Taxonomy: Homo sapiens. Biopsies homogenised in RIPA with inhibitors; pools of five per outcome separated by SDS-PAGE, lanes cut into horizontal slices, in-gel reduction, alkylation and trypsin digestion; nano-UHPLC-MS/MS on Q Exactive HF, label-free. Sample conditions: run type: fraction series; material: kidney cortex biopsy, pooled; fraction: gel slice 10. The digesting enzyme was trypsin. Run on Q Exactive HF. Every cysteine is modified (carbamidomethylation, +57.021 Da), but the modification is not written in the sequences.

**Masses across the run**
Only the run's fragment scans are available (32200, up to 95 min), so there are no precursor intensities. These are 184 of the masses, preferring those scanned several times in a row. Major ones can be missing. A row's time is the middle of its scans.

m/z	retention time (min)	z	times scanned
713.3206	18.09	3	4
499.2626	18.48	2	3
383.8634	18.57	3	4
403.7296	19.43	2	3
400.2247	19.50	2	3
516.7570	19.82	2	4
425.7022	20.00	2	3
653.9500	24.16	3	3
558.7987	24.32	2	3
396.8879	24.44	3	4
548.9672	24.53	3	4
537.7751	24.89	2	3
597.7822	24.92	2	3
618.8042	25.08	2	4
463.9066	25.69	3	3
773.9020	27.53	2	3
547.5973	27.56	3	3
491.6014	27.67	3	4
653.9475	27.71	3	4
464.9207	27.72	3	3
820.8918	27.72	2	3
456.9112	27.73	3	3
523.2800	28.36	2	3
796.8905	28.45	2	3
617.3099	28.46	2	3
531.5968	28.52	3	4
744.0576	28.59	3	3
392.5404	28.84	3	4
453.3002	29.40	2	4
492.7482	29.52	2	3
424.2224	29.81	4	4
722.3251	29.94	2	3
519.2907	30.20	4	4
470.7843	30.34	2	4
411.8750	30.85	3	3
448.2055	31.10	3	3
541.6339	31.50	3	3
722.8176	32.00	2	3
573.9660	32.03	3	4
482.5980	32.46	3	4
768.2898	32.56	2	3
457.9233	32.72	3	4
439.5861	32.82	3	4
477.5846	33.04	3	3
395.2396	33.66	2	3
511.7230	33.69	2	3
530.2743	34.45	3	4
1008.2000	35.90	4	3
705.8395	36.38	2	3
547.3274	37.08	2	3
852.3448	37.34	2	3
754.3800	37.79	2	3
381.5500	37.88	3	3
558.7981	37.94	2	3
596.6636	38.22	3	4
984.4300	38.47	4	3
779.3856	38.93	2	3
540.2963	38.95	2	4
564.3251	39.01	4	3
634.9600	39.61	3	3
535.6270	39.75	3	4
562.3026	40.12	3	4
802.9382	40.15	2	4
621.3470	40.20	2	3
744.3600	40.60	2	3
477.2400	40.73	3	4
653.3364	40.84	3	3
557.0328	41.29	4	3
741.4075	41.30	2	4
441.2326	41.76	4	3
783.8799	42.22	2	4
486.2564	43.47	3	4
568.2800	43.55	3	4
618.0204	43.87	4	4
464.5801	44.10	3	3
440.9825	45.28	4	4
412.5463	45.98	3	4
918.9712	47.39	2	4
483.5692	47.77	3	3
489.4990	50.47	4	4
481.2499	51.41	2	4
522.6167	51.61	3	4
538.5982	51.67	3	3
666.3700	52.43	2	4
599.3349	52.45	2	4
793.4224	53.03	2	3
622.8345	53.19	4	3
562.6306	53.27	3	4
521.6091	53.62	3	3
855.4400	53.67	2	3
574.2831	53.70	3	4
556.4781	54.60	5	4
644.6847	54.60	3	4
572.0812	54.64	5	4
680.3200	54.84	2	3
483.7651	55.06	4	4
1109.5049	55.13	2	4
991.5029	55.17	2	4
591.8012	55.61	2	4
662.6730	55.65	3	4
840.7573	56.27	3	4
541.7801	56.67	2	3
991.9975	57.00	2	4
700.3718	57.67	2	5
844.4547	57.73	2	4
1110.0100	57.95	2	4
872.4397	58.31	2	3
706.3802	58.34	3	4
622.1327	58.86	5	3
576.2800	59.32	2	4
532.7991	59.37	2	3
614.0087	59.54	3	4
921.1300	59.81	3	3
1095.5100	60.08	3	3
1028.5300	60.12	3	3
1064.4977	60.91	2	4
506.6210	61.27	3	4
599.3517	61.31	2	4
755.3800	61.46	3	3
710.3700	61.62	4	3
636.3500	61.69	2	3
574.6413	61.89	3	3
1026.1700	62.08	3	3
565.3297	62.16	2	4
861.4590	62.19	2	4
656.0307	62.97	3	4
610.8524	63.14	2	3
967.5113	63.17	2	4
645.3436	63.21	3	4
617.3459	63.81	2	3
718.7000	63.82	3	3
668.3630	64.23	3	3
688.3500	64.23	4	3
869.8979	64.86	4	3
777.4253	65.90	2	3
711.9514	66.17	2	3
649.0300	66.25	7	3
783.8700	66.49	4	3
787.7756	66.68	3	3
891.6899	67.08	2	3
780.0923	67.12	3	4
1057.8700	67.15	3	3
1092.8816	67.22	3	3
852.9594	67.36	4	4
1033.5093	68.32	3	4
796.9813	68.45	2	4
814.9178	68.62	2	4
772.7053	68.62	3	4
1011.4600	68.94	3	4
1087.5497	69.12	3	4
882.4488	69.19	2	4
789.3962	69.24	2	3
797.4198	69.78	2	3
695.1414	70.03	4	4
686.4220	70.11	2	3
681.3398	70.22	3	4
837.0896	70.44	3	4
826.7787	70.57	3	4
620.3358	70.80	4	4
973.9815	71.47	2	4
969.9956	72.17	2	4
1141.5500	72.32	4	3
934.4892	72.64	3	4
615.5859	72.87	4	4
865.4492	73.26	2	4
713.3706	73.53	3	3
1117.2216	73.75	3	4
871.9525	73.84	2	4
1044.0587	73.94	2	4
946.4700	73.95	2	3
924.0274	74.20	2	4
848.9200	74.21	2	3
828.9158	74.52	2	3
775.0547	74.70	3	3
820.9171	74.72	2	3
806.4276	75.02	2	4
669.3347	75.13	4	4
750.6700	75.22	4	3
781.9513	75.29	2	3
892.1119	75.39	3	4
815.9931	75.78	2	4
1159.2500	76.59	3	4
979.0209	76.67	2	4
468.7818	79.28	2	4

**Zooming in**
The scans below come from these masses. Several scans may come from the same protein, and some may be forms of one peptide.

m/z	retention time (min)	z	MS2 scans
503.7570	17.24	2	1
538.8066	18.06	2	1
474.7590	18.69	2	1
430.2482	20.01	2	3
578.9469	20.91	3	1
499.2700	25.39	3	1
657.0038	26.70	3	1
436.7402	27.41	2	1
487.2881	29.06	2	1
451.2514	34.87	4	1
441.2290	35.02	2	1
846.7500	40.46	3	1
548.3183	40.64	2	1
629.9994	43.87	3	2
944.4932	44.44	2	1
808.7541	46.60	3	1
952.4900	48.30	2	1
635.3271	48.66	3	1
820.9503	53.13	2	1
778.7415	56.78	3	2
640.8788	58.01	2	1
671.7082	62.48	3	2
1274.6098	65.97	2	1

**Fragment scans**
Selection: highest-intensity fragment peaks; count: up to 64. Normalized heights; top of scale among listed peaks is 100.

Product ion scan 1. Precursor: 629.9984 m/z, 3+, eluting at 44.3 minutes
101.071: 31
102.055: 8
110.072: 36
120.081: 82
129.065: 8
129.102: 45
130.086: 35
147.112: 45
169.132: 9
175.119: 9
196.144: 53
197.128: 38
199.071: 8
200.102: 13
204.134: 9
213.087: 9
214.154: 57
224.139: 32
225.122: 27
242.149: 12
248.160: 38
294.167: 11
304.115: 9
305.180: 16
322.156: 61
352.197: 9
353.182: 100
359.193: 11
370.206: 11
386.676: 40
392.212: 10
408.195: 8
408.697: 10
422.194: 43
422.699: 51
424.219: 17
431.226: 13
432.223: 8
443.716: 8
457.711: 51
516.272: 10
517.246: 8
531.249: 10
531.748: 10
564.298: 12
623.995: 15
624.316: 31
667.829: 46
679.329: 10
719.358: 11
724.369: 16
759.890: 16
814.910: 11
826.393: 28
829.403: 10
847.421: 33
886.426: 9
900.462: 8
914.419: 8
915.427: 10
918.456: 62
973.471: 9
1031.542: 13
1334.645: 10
Peaks accounted for: 147.11 = y1; 248.16 = y2; 719.36 = y6; 847.42 = y7; 424.22 = y7^2; 918.46 = y8; 1031.54 = y9; 516.27 = y9^2; 624.32 = y11^2; 1334.65 = y12; 667.83 = y12^2; 724.37 = y13^2; 759.89 = y14^2; 242.15 = b2; 370.21 = b3; 129.10 = y1-H2O; 130.09 = y1-NH3; 359.19 = y3-H2O; 829.40 = y7-H2O; 900.46 = y8-H2O; 814.91 = y15-H2O^2; 224.14 = b2-H2O; 225.12 = b2-NH3; 352.20 = b3-H2O; 353.18 = b3-NH3; 101.07 = a1; 214.15 = a2; 624.00 = precursor-H2O^3; 200.10 = int(QA); 304.12 = int(SSE); 102.06 = E immonium
First choice: QLQALSSELAQARDETK (prob. 99%)
Source protein: Radixin (RDX, P35241)
Probable co-eluting peptide: HRHPDEAAFFDTASTGK (3+), giving 204.13 = y2; 294.17 = b2; 305.18 = y3; 392.21 = y4; 431.23 = b3; 564.30 = y6; 826.39 = y8; 914.42 = b8

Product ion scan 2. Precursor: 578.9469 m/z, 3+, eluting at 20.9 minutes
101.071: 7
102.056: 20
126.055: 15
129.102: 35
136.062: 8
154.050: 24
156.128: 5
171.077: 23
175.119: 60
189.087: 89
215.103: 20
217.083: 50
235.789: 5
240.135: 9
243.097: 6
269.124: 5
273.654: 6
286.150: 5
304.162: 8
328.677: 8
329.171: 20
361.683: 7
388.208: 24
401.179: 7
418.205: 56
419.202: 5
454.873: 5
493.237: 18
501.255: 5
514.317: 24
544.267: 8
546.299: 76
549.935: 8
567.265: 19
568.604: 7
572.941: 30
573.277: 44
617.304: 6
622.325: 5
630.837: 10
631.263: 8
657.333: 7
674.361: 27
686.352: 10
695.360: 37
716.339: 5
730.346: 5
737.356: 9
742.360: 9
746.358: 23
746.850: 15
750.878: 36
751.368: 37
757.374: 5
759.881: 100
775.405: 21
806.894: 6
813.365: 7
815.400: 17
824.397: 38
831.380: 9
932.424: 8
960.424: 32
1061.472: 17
Peaks accounted for: 175.12 = y1; 304.16 = y2; 418.21 = y3; 546.30 = y4; 273.65 = y4^2; 674.36 = y5; 775.41 = y6; 388.21 = y6^2; 630.84 = y10^2; 695.36 = y11^2; 759.88 = y12^2; 824.40 = y13^2; 549.94 = y13^3; 217.08 = b2; 631.26 = b5; 730.35 = b6; 831.38 = b7; 960.42 = b8; 1061.47 = b9; 716.34 = b12^2; 286.15 = y2-H2O; 401.18 = y3-NH3; 657.33 = y5-NH3; 328.68 = y5-H2O^2; 329.17 = y5-NH3^2; 544.27 = y9-NH3^2; 622.33 = y10-NH3^2; 686.35 = y11-H2O^2; 750.88 = y12-H2O^2; 751.37 = y12-NH3^2; 815.40 = y13-H2O^2; 813.37 = b7-H2O; 189.09 = a2; 572.94 = precursor-H2O^3; 573.28 = precursor-NH3^3; 101.07 = Q immonium; 102.06 = E immonium
First choice: SEEERVTETQKNER (prob. 99%)
Source protein: Radixin (RDX, P35241)

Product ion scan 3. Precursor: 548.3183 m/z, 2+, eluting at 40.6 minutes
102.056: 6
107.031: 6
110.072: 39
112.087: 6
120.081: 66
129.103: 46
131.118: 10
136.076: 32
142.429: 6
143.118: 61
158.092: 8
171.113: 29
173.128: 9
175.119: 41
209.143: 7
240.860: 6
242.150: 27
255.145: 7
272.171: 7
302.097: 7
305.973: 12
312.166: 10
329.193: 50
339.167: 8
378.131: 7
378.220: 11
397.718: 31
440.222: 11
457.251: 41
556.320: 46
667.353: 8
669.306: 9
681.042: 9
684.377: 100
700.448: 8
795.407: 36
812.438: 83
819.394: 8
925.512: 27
Peaks accounted for: 175.12 = y1; 272.17 = y2; 329.19 = y3; 457.25 = y4; 556.32 = y5; 684.38 = y6; 812.44 = y7; 925.51 = y8; 171.11 = b2; 158.09 = y1-NH3; 255.15 = y2-NH3; 312.17 = y3-NH3; 440.22 = y4-NH3; 667.35 = y6-NH3; 795.41 = y7-NH3; 143.12 = a2; 242.15 = int(LQ); 112.09 = R-NH3 immonium
First choice: GLLQQVQGPR (prob. 99%)
Source protein: Transmembrane protein 214 (TMEM214, Q6NUQ4)

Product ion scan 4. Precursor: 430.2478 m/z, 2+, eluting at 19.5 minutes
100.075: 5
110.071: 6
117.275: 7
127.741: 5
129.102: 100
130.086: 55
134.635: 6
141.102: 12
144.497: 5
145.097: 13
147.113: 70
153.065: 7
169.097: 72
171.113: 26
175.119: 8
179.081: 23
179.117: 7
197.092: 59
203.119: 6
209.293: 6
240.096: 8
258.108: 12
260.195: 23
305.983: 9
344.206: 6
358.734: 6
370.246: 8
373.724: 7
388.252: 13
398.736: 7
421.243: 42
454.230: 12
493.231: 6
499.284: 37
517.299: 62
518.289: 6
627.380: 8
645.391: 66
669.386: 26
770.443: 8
Peaks accounted for: none made
First choice: unknown

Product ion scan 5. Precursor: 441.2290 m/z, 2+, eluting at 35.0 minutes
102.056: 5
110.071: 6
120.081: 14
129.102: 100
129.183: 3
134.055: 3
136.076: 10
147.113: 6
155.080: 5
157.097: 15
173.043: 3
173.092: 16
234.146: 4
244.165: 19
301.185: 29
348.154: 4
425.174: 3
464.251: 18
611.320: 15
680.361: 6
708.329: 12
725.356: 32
Peaks accounted for: 147.11 = y1; 244.17 = y2; 301.19 = y3; 464.25 = y4; 611.32 = y5; 725.36 = y6; 157.10 = b2; 708.33 = y6-NH3; 129.10 = a2; 155.08 = int(GP); 120.08 = F immonium; 136.08 = Y immonium
First choice: GVNFYGPK (prob. 99%)
Source protein: DDB1- and CUL4-associated factor 8 (DCAF8, Q5TAQ9)

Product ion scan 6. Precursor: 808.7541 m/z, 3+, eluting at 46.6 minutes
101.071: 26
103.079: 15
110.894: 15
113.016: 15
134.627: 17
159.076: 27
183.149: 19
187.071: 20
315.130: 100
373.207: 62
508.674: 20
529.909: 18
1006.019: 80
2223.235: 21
Peaks accounted for: 373.21 = y3; 1006.02 = y18^2; 187.07 = b2; 315.13 = b3; 159.08 = a2; 101.07 = Q immonium
First choice: DAQVPIILAVNKCDKAEADPEK (prob. 60%)
Source protein: Translation initiation factor IF-2, mitochondrial (MTIF2, P46199), if the peptide is right

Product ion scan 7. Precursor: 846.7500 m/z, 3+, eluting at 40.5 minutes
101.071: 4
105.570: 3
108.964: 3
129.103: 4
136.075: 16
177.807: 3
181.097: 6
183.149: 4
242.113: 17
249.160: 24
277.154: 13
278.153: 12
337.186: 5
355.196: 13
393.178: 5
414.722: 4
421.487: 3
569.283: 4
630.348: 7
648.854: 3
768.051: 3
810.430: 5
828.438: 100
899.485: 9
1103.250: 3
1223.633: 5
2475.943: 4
Peaks accounted for: 828.44 = y7; 414.72 = y7^2; 899.49 = y8; 129.10 = y1-H2O; 249.16 = int(YL-CO); 277.15 = int(YL); 136.08 = Y immonium
First choice: MEALTSKSAADAEGYLAHPVNAYK isolated at M+1 (prob. 60%)
Source protein: Prolyl 4-hydroxylase subunit alpha-2 (P4HA2, O15460), if the peptide is right

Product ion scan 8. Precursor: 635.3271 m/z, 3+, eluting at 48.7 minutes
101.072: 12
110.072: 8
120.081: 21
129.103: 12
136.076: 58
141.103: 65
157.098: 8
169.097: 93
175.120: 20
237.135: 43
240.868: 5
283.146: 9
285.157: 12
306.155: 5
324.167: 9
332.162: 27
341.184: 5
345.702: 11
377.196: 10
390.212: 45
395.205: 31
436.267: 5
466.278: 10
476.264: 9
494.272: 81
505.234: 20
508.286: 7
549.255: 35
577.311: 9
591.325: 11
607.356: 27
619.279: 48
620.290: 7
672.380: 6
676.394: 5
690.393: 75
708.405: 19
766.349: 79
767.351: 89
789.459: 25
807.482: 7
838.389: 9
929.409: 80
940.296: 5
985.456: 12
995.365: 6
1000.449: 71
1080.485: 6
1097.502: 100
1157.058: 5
Peaks accounted for: 175.12 = y1; 390.21 = y3; 505.23 = y4; 619.28 = y5; 766.35 = y6; 929.41 = y7; 1000.45 = y8; 1097.50 = y9; 549.26 = y9^2; 237.14 = b2; 324.17 = b3; 395.21 = b4; 494.27 = b5; 607.36 = b6; 708.41 = b7; 807.48 = b8; 1080.49 = y9-NH3; 306.16 = b3-H2O; 377.20 = b4-H2O; 476.26 = b5-H2O; 690.39 = b7-H2O; 345.70 = b7-H2O^2; 789.46 = b8-H2O; 466.28 = a5; 141.10 = int(PA-CO); 169.10 = int(PA); 332.16 = int(PAY); 101.07 = Q immonium; 110.07 = H immonium; 120.08 = F immonium; 136.08 = Y immonium
First choice: VHSAVITVPAYFNDSQR (prob. 99%)
Source protein: Heat shock-related 70 kDa protein 2 (HSPA2, P54652)

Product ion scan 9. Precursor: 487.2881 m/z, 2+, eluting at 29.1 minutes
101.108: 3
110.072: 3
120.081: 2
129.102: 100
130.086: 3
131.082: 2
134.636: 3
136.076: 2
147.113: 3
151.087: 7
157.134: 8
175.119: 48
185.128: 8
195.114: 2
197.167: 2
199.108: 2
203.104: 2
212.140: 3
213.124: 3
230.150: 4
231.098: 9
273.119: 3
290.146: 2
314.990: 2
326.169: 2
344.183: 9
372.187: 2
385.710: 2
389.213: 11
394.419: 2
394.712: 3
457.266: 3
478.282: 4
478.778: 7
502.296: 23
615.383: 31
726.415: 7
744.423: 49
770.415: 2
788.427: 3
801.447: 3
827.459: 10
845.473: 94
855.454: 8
Peaks accounted for: 175.12 = y1; 290.15 = y2; 389.21 = y3; 502.30 = y4; 615.38 = y5; 744.42 = y6; 845.47 = y7; 230.15 = b2; 273.12 = y2-NH3; 372.19 = y3-NH3; 726.42 = y6-H2O; 827.46 = y7-H2O; 212.14 = b2-H2O; 213.12 = b2-NH3; 101.11 = a1; 478.28 = precursor-H2O^2; 478.78 = precursor-NH3^2; 203.10 = int(TE-CO); 231.10 = int(TE); 326.17 = int(TEL-H2O); 344.18 = int(TEL); 457.27 = int(TELL)
First choice: KTELLVDR (prob. 99%)
Source protein: Mitochondrial intermediate peptidase (MIPEP, Q99797) (or a close relative)

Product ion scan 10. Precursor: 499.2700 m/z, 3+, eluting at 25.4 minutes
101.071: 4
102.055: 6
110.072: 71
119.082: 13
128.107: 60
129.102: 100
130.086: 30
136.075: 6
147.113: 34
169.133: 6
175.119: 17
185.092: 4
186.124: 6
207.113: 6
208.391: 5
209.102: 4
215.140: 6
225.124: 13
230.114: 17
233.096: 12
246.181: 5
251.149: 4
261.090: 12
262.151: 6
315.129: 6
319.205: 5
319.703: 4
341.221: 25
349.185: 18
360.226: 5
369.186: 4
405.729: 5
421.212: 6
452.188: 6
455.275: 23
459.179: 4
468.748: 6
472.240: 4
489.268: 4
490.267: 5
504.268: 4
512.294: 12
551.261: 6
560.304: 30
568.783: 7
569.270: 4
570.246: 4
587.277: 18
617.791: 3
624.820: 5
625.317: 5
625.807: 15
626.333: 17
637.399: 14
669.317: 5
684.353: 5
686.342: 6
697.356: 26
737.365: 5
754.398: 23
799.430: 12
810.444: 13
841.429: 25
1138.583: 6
Peaks accounted for: 147.11 = y1; 246.18 = y2; 360.23 = y3; 489.27 = y4; 560.30 = y5; 697.36 = y6; 349.19 = y6^2; 810.44 = y7; 405.73 = y7^2; 1138.58 = y10; 684.35 = y12^2; 587.28 = b5; 686.34 = b6; 799.43 = b7; 468.75 = b8^2; 504.27 = b9^2; 568.78 = b10^2; 625.81 = b11^2; 129.10 = y1-H2O; 130.09 = y1-NH3; 472.24 = y4-NH3; 624.82 = y11-H2O^2; 625.32 = y11-NH3^2; 569.27 = b5-H2O; 570.25 = b5-NH3; 669.32 = b6-NH3; 209.10 = int(HA); 230.11 = int(TQ); 251.15 = int(LH); 315.13 = int(AEN); 452.19 = int(HAEN); 459.18 = int(TQND); 101.07 = Q immonium; 102.06 = E immonium; 110.07 = H immonium
First choice: KTQNDVLHAENVK (prob. 90%)
Source protein: Radixin (RDX, P35241)

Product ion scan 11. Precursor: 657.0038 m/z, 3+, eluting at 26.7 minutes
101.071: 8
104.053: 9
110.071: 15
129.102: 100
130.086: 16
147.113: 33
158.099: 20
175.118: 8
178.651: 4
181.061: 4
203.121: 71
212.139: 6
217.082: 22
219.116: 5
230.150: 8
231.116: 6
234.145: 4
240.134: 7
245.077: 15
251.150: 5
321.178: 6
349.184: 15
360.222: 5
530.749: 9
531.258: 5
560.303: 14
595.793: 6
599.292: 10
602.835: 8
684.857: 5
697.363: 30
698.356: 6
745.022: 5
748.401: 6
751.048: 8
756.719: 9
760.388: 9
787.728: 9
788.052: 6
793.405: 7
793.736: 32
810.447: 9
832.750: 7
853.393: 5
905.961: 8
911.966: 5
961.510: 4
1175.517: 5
Against scan 10, this peptide measures about 473.20 Da heavier. Shared peaks include that scan's y1, y3, y5, y6, y6^2 and y7.
Peaks accounted for: 147.11 = y1; 360.22 = y3; 560.30 = y5; 697.36 = y6; 349.18 = y6^2; 810.45 = y7; 748.40 = y13^2; 245.08 = b2; 530.75 = b9^2; 129.10 = y1-H2O; 130.09 = y1-NH3; 217.08 = a2; 101.07 = Q immonium; 110.07 = H immonium
First choice: DETKKTQNDVLHAENVK (prob. 99%)
Source protein: Radixin (RDX, P35241)

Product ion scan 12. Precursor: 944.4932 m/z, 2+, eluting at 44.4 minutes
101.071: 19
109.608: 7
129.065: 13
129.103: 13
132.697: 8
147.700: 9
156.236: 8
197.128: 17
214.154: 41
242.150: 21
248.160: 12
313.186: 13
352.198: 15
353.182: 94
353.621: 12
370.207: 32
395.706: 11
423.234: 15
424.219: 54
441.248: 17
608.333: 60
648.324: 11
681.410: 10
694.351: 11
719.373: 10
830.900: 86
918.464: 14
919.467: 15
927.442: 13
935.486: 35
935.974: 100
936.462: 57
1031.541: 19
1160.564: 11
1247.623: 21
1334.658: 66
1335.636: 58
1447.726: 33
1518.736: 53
Same neutral mass as scan 1, in a different charge state and at about the same time. Recurring here: that scan's b2, b3, y2, y6, y8, y9 and y12.
Peaks accounted for: 248.16 = y2; 648.32 = y5; 719.37 = y6; 918.46 = y8; 1031.54 = y9; 1247.62 = y11; 1334.66 = y12; 1447.73 = y13; 242.15 = b2; 370.21 = b3; 441.25 = b4; 129.10 = y1-H2O; 352.20 = b3-H2O; 353.18 = b3-NH3; 423.23 = b4-H2O; 424.22 = b4-NH3; 101.07 = a1; 214.15 = a2; 935.49 = precursor-H2O^2; 935.97 = precursor-NH3^2; 313.19 = int(LQA); 919.47 = y8 M+1
First choice: QLQALSSELAQARDETK (prob. 99%)
Source protein: Radixin (RDX, P35241)

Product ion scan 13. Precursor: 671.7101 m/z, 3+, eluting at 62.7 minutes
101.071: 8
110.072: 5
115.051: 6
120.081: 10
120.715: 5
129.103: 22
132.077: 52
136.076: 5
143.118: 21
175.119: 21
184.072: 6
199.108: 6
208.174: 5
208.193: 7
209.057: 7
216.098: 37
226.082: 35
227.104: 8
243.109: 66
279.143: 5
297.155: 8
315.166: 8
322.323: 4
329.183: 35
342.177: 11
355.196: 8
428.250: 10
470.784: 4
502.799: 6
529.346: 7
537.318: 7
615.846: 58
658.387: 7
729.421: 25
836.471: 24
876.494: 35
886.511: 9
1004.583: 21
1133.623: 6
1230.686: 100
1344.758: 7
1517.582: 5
Peaks accounted for: 175.12 = y1; 529.35 = y4; 658.39 = y5; 729.42 = y6; 876.49 = y7; 1004.58 = y8; 502.80 = y8^2; 1133.62 = y9; 1230.69 = y10; 615.85 = y10^2; 836.47 = y14^2; 243.11 = b2; 342.18 = b3; 226.08 = b2-NH3; 199.11 = int(PE-CO); 216.10 = int(SQ); 227.10 = int(PE); 297.16 = int(QVS-H2O); 315.17 = int(QVS); 329.18 = int(SQL); 355.20 = int(PEK); 428.25 = int(VSQL); 101.07 = Q immonium; 120.08 = F immonium
First choice: NQVSQLLPEKFAEQLIR (prob. 99%)
Source protein: Deoxynucleoside triphosphate triphosphohydrolase SAMHD1 (SAMHD1, Q9Y3Z3)

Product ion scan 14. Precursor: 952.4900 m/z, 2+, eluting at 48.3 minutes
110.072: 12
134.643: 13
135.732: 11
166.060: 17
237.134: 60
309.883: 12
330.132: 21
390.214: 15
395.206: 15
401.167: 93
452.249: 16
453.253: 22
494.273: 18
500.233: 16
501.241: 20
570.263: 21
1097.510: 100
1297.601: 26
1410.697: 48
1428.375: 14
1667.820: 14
The same neutral mass as scan 8, in a different charge state and at about the same time. Shared peaks include scan 8's b2, b4, b5, y3 and y9.
Peaks accounted for: 390.21 = y3; 1097.51 = y9; 1297.60 = y11; 1410.70 = y12; 1667.82 = y15; 237.13 = b2; 395.21 = b4; 494.27 = b5; 110.07 = H immonium
First choice: VHSAVITVPAYFNDSQR (prob. 90%)
Source protein: Heat shock-related 70 kDa protein 2 (HSPA2, P54652)

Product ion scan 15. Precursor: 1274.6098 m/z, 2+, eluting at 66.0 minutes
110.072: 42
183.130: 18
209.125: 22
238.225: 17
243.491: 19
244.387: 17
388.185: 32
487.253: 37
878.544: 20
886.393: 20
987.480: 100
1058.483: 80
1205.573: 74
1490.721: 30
Peaks accounted for: 987.48 = y10; 1205.57 = y12; 388.19 = b3; 487.25 = b4; 886.39 = b7; 1490.72 = b13; 110.07 = H immonium
First choice: [-17.0265]-QYLVFHDGDSVVFAGPAGNSVETR (prob. 90%)
Source protein: Acylamino-acid-releasing enzyme (APEH, P13798)

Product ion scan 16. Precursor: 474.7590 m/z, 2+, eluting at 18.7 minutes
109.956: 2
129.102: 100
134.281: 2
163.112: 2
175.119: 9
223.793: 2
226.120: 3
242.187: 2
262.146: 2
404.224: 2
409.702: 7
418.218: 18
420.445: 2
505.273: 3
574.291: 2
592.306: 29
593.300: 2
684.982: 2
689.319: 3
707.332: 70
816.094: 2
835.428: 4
Peaks accounted for: 175.12 = y1; 404.22 = y4; 505.27 = y5; 592.31 = y6; 707.33 = y7; 835.43 = y8; 418.22 = y8^2; 242.19 = b2; 574.29 = y6-H2O; 689.32 = y7-H2O; 409.70 = y8-NH3^2
First choice: IKDSTAASR (prob. 99%)
Source protein: Phosphatidylinositol-binding clathrin assembly protein (PICALM, Q13492)

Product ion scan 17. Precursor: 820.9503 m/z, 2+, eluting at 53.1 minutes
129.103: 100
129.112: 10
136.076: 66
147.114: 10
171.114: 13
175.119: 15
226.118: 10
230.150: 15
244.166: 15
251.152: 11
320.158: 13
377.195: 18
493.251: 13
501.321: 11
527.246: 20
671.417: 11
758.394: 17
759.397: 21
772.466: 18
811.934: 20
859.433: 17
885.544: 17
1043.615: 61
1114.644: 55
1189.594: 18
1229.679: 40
Peaks accounted for: 175.12 = y1; 671.42 = y6; 772.47 = y7; 885.54 = y8; 1043.62 = y10; 1114.64 = y11; 1229.68 = y12; 527.25 = b5; 811.93 = precursor-H2O^2; 171.11 = int(GL); 230.15 = int(TK); 129.11 = R immonium
First choice: [-17.0265]-QATKDAGTITGLNVLR (prob. 99%)
Source protein: Heat shock-related 70 kDa protein 2 (HSPA2, P54652)

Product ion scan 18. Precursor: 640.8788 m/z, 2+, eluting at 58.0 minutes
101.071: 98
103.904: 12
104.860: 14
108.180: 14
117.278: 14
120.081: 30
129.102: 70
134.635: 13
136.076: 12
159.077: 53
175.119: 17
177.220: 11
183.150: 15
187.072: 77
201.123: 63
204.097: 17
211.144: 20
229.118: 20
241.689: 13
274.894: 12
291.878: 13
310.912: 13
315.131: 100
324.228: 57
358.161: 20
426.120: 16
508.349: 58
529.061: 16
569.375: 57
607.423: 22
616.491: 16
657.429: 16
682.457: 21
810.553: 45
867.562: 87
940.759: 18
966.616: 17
Peaks accounted for: 657.43 = y6; 867.56 = y8; 187.07 = b2; 315.13 = b3; 129.10 = y1-H2O; 159.08 = a2; 324.23 = int(PII); 508.35 = int(PIILA); 101.07 = Q immonium
First choice: DAQVPIILAVNK (prob. 90%)
Source protein: Translation initiation factor IF-2, mitochondrial (MTIF2, P46199)

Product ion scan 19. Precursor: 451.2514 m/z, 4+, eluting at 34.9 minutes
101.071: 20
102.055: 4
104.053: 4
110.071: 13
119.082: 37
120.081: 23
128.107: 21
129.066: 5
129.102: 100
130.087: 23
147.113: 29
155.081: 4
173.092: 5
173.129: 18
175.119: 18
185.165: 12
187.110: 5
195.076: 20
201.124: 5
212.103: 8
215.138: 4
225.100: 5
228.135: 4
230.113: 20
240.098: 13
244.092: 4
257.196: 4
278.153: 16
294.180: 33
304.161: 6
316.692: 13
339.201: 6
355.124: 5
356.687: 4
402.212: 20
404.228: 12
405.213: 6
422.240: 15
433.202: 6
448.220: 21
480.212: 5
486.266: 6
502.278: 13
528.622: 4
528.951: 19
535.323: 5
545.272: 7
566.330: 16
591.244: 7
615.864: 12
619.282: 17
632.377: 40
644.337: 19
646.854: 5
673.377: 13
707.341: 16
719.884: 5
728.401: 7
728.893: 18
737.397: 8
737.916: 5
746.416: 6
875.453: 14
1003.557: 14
Peaks accounted for: 147.11 = y1; 294.18 = y2; 422.24 = y3; 535.32 = y4; 632.38 = y5; 316.69 = y5^2; 746.42 = y6; 1003.56 = y8; 502.28 = y8^2; 566.33 = y9^2; 615.86 = y10^2; 673.38 = y11^2; 201.12 = b2; 129.10 = y1-H2O; 130.09 = y1-NH3; 404.23 = y3-H2O; 405.21 = y3-NH3; 728.40 = y12-H2O^2; 728.89 = y12-NH3^2; 173.13 = a2; 339.20 = int(PLQ); 101.07 = Q immonium; 102.06 = E immonium; 120.08 = F immonium
First choice: VTQQDVKKENPLQFK (prob. 99%)
Source protein: Radixin (RDX, P35241)

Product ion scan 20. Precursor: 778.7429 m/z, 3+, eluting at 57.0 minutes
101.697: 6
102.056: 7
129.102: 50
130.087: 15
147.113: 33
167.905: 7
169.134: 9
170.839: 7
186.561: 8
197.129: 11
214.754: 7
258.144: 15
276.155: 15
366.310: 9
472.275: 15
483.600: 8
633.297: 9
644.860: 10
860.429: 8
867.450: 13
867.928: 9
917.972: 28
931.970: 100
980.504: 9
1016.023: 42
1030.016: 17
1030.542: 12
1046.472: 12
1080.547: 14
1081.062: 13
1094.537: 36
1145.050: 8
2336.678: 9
Peaks accounted for: 147.11 = y1; 276.16 = y2; 472.28 = y4; 644.86 = y11^2; 633.30 = b5; 860.43 = b7; 1046.47 = b9; 867.45 = b15^2; 931.97 = b16^2; 980.50 = b17^2; 1030.02 = b18^2; 1094.54 = b19^2; 129.10 = y1-H2O; 130.09 = y1-NH3; 258.14 = y2-H2O; 169.13 = int(PV-CO); 197.13 = int(PV); 102.06 = E immonium
First choice: ARFEELNADLFRGTLEPVEK (prob. 90%)
Source protein: Heat shock-related 70 kDa protein 2 (HSPA2, P54652)

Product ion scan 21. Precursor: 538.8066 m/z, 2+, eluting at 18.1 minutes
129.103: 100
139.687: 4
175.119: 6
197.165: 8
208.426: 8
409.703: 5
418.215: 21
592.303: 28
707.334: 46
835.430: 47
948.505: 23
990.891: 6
Relative to scan 16, the neutral mass is about 128.10 Da heavier. Recurring here: scan 16's y1, y6, y7, y8 and y8^2.
Peaks accounted for: 175.12 = y1; 592.30 = y6; 707.33 = y7; 835.43 = y8; 418.22 = y8^2; 948.51 = y9; 409.70 = y8-NH3^2
First choice: KIKDSTAASR (prob. 99%)
Source protein: Phosphatidylinositol-binding clathrin assembly protein (PICALM, Q13492)

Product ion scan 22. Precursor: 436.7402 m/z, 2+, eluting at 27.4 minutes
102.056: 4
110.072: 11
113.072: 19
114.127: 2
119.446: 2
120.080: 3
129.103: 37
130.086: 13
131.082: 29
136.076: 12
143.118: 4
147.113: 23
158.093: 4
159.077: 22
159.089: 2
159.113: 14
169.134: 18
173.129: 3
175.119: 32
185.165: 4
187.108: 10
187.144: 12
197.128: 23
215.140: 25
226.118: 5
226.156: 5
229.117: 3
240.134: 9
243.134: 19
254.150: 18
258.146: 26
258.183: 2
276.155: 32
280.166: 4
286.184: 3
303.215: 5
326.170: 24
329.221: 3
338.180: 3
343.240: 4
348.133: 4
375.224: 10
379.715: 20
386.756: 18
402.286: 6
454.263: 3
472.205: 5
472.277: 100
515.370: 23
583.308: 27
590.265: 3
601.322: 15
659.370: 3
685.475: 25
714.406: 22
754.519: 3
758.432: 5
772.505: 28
Relative to scan 20, the neutral mass is about 1461.74 Da lighter. Recurring here: that scan's y1, y2 and y4.
Peaks accounted for: 147.11 = y1; 276.16 = y2; 375.22 = y3; 472.28 = y4; 601.32 = y5; 714.41 = y6; 159.08 = b2; 129.10 = y1-H2O; 130.09 = y1-NH3; 258.15 = y2-H2O; 454.26 = y4-H2O; 583.31 = y5-H2O; 254.15 = b3-H2O; 131.08 = a2; 169.13 = int(PV-CO); 187.14 = int(TL-CO); 197.13 = int(PV); 215.14 = int(TL); 229.12 = int(VE); 243.13 = int(LE); 326.17 = int(EPV); 102.06 = E immonium
First choice: GTLEPVEK (prob. 99%)
Source protein: Heat shock-related 70 kDa protein 2 (HSPA2, P54652) (or a close relative)

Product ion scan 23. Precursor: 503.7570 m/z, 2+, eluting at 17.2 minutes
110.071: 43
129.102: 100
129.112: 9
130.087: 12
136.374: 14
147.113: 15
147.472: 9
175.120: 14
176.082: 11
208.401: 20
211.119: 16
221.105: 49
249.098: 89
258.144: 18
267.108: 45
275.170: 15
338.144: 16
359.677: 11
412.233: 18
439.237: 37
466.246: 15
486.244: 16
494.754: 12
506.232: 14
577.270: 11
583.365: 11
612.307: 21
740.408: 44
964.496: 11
Peaks accounted for: 147.11 = y1; 275.17 = y2; 412.23 = y3; 612.31 = y5; 740.41 = y6; 439.24 = y7^2; 267.11 = b2; 129.10 = y1-H2O; 130.09 = y1-NH3; 258.14 = y2-NH3; 466.25 = y4-NH3; 249.10 = b2-H2O; 506.23 = b4-H2O; 577.27 = b5-H2O; 494.75 = precursor-H2O^2; 338.14 = int(EAH); 110.07 = H immonium
First choice: EHKEAHQK (prob. 99%)
Source protein: Translation initiation factor IF-2, mitochondrial (MTIF2, P46199)

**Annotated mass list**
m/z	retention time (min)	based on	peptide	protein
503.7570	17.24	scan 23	EHKEAHQK	MTIF2
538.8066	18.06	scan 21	KIKDSTAASR	PICALM
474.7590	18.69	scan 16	IKDSTAASR	PICALM
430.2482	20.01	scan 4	no label	-
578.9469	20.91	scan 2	SEEERVTETQKNER	RDX
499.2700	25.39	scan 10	KTQNDVLHAENVK	RDX
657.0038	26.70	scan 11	DETKKTQNDVLHAENVK	RDX
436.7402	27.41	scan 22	GTLEPVEK	HSPA2 (or a close relative)
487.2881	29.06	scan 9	KTELLVDR	MIPEP (or a close relative)
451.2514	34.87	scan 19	VTQQDVKKENPLQFK	RDX
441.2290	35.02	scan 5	GVNFYGPK	DCAF8
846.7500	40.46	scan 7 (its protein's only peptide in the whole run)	MEALTSKSAADAEGYLAHPVNAYK isolated at M+1 (uncertain)	P4HA2, if the peptide is right (rests on one peptide)
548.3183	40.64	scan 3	GLLQQVQGPR	TMEM214
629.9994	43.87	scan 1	QLQALSSELAQARDETK	RDX
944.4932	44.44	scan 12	QLQALSSELAQARDETK	RDX
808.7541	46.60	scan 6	DAQVPIILAVNKCDKAEADPEK (uncertain)	MTIF2, if the peptide is right
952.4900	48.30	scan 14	VHSAVITVPAYFNDSQR	HSPA2
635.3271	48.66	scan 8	VHSAVITVPAYFNDSQR	HSPA2
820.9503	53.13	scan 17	[-17.0265]-QATKDAGTITGLNVLR	HSPA2
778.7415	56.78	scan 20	ARFEELNADLFRGTLEPVEK	HSPA2
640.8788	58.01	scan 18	DAQVPIILAVNK	MTIF2
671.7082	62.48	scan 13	NQVSQLLPEKFAEQLIR	SAMHD1
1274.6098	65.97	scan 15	[-17.0265]-QYLVFHDGDSVVFAGPAGNSVETR	APEH

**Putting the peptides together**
- Scans 1, 2, 10, 11, 12 and 19: 5 peptides of Radixin (RDX, P35241). These scans cover residues 65-79, 510-523 and 527-556 of its 583 residues.
- Scans 8, 14, 17, 20 and 22: 4 peptides of Heat shock-related 70 kDa protein 2 (HSPA2, P54652). These scans cover residues 140-172 and 303-322 of its 639 residues. 1 of the peptides could also come from a close relative.
- Scans 16 and 21: 2 peptides of Phosphatidylinositol-binding clathrin assembly protein (PICALM, Q13492). These scans cover residues 289-298 of its 652 residues.
- Scans 18 and 23: 2 peptides of Translation initiation factor IF-2, mitochondrial (MTIF2, P46199). These scans cover residues 278-289 and 469-476 of its 727 residues. Scan 6 may belong here too.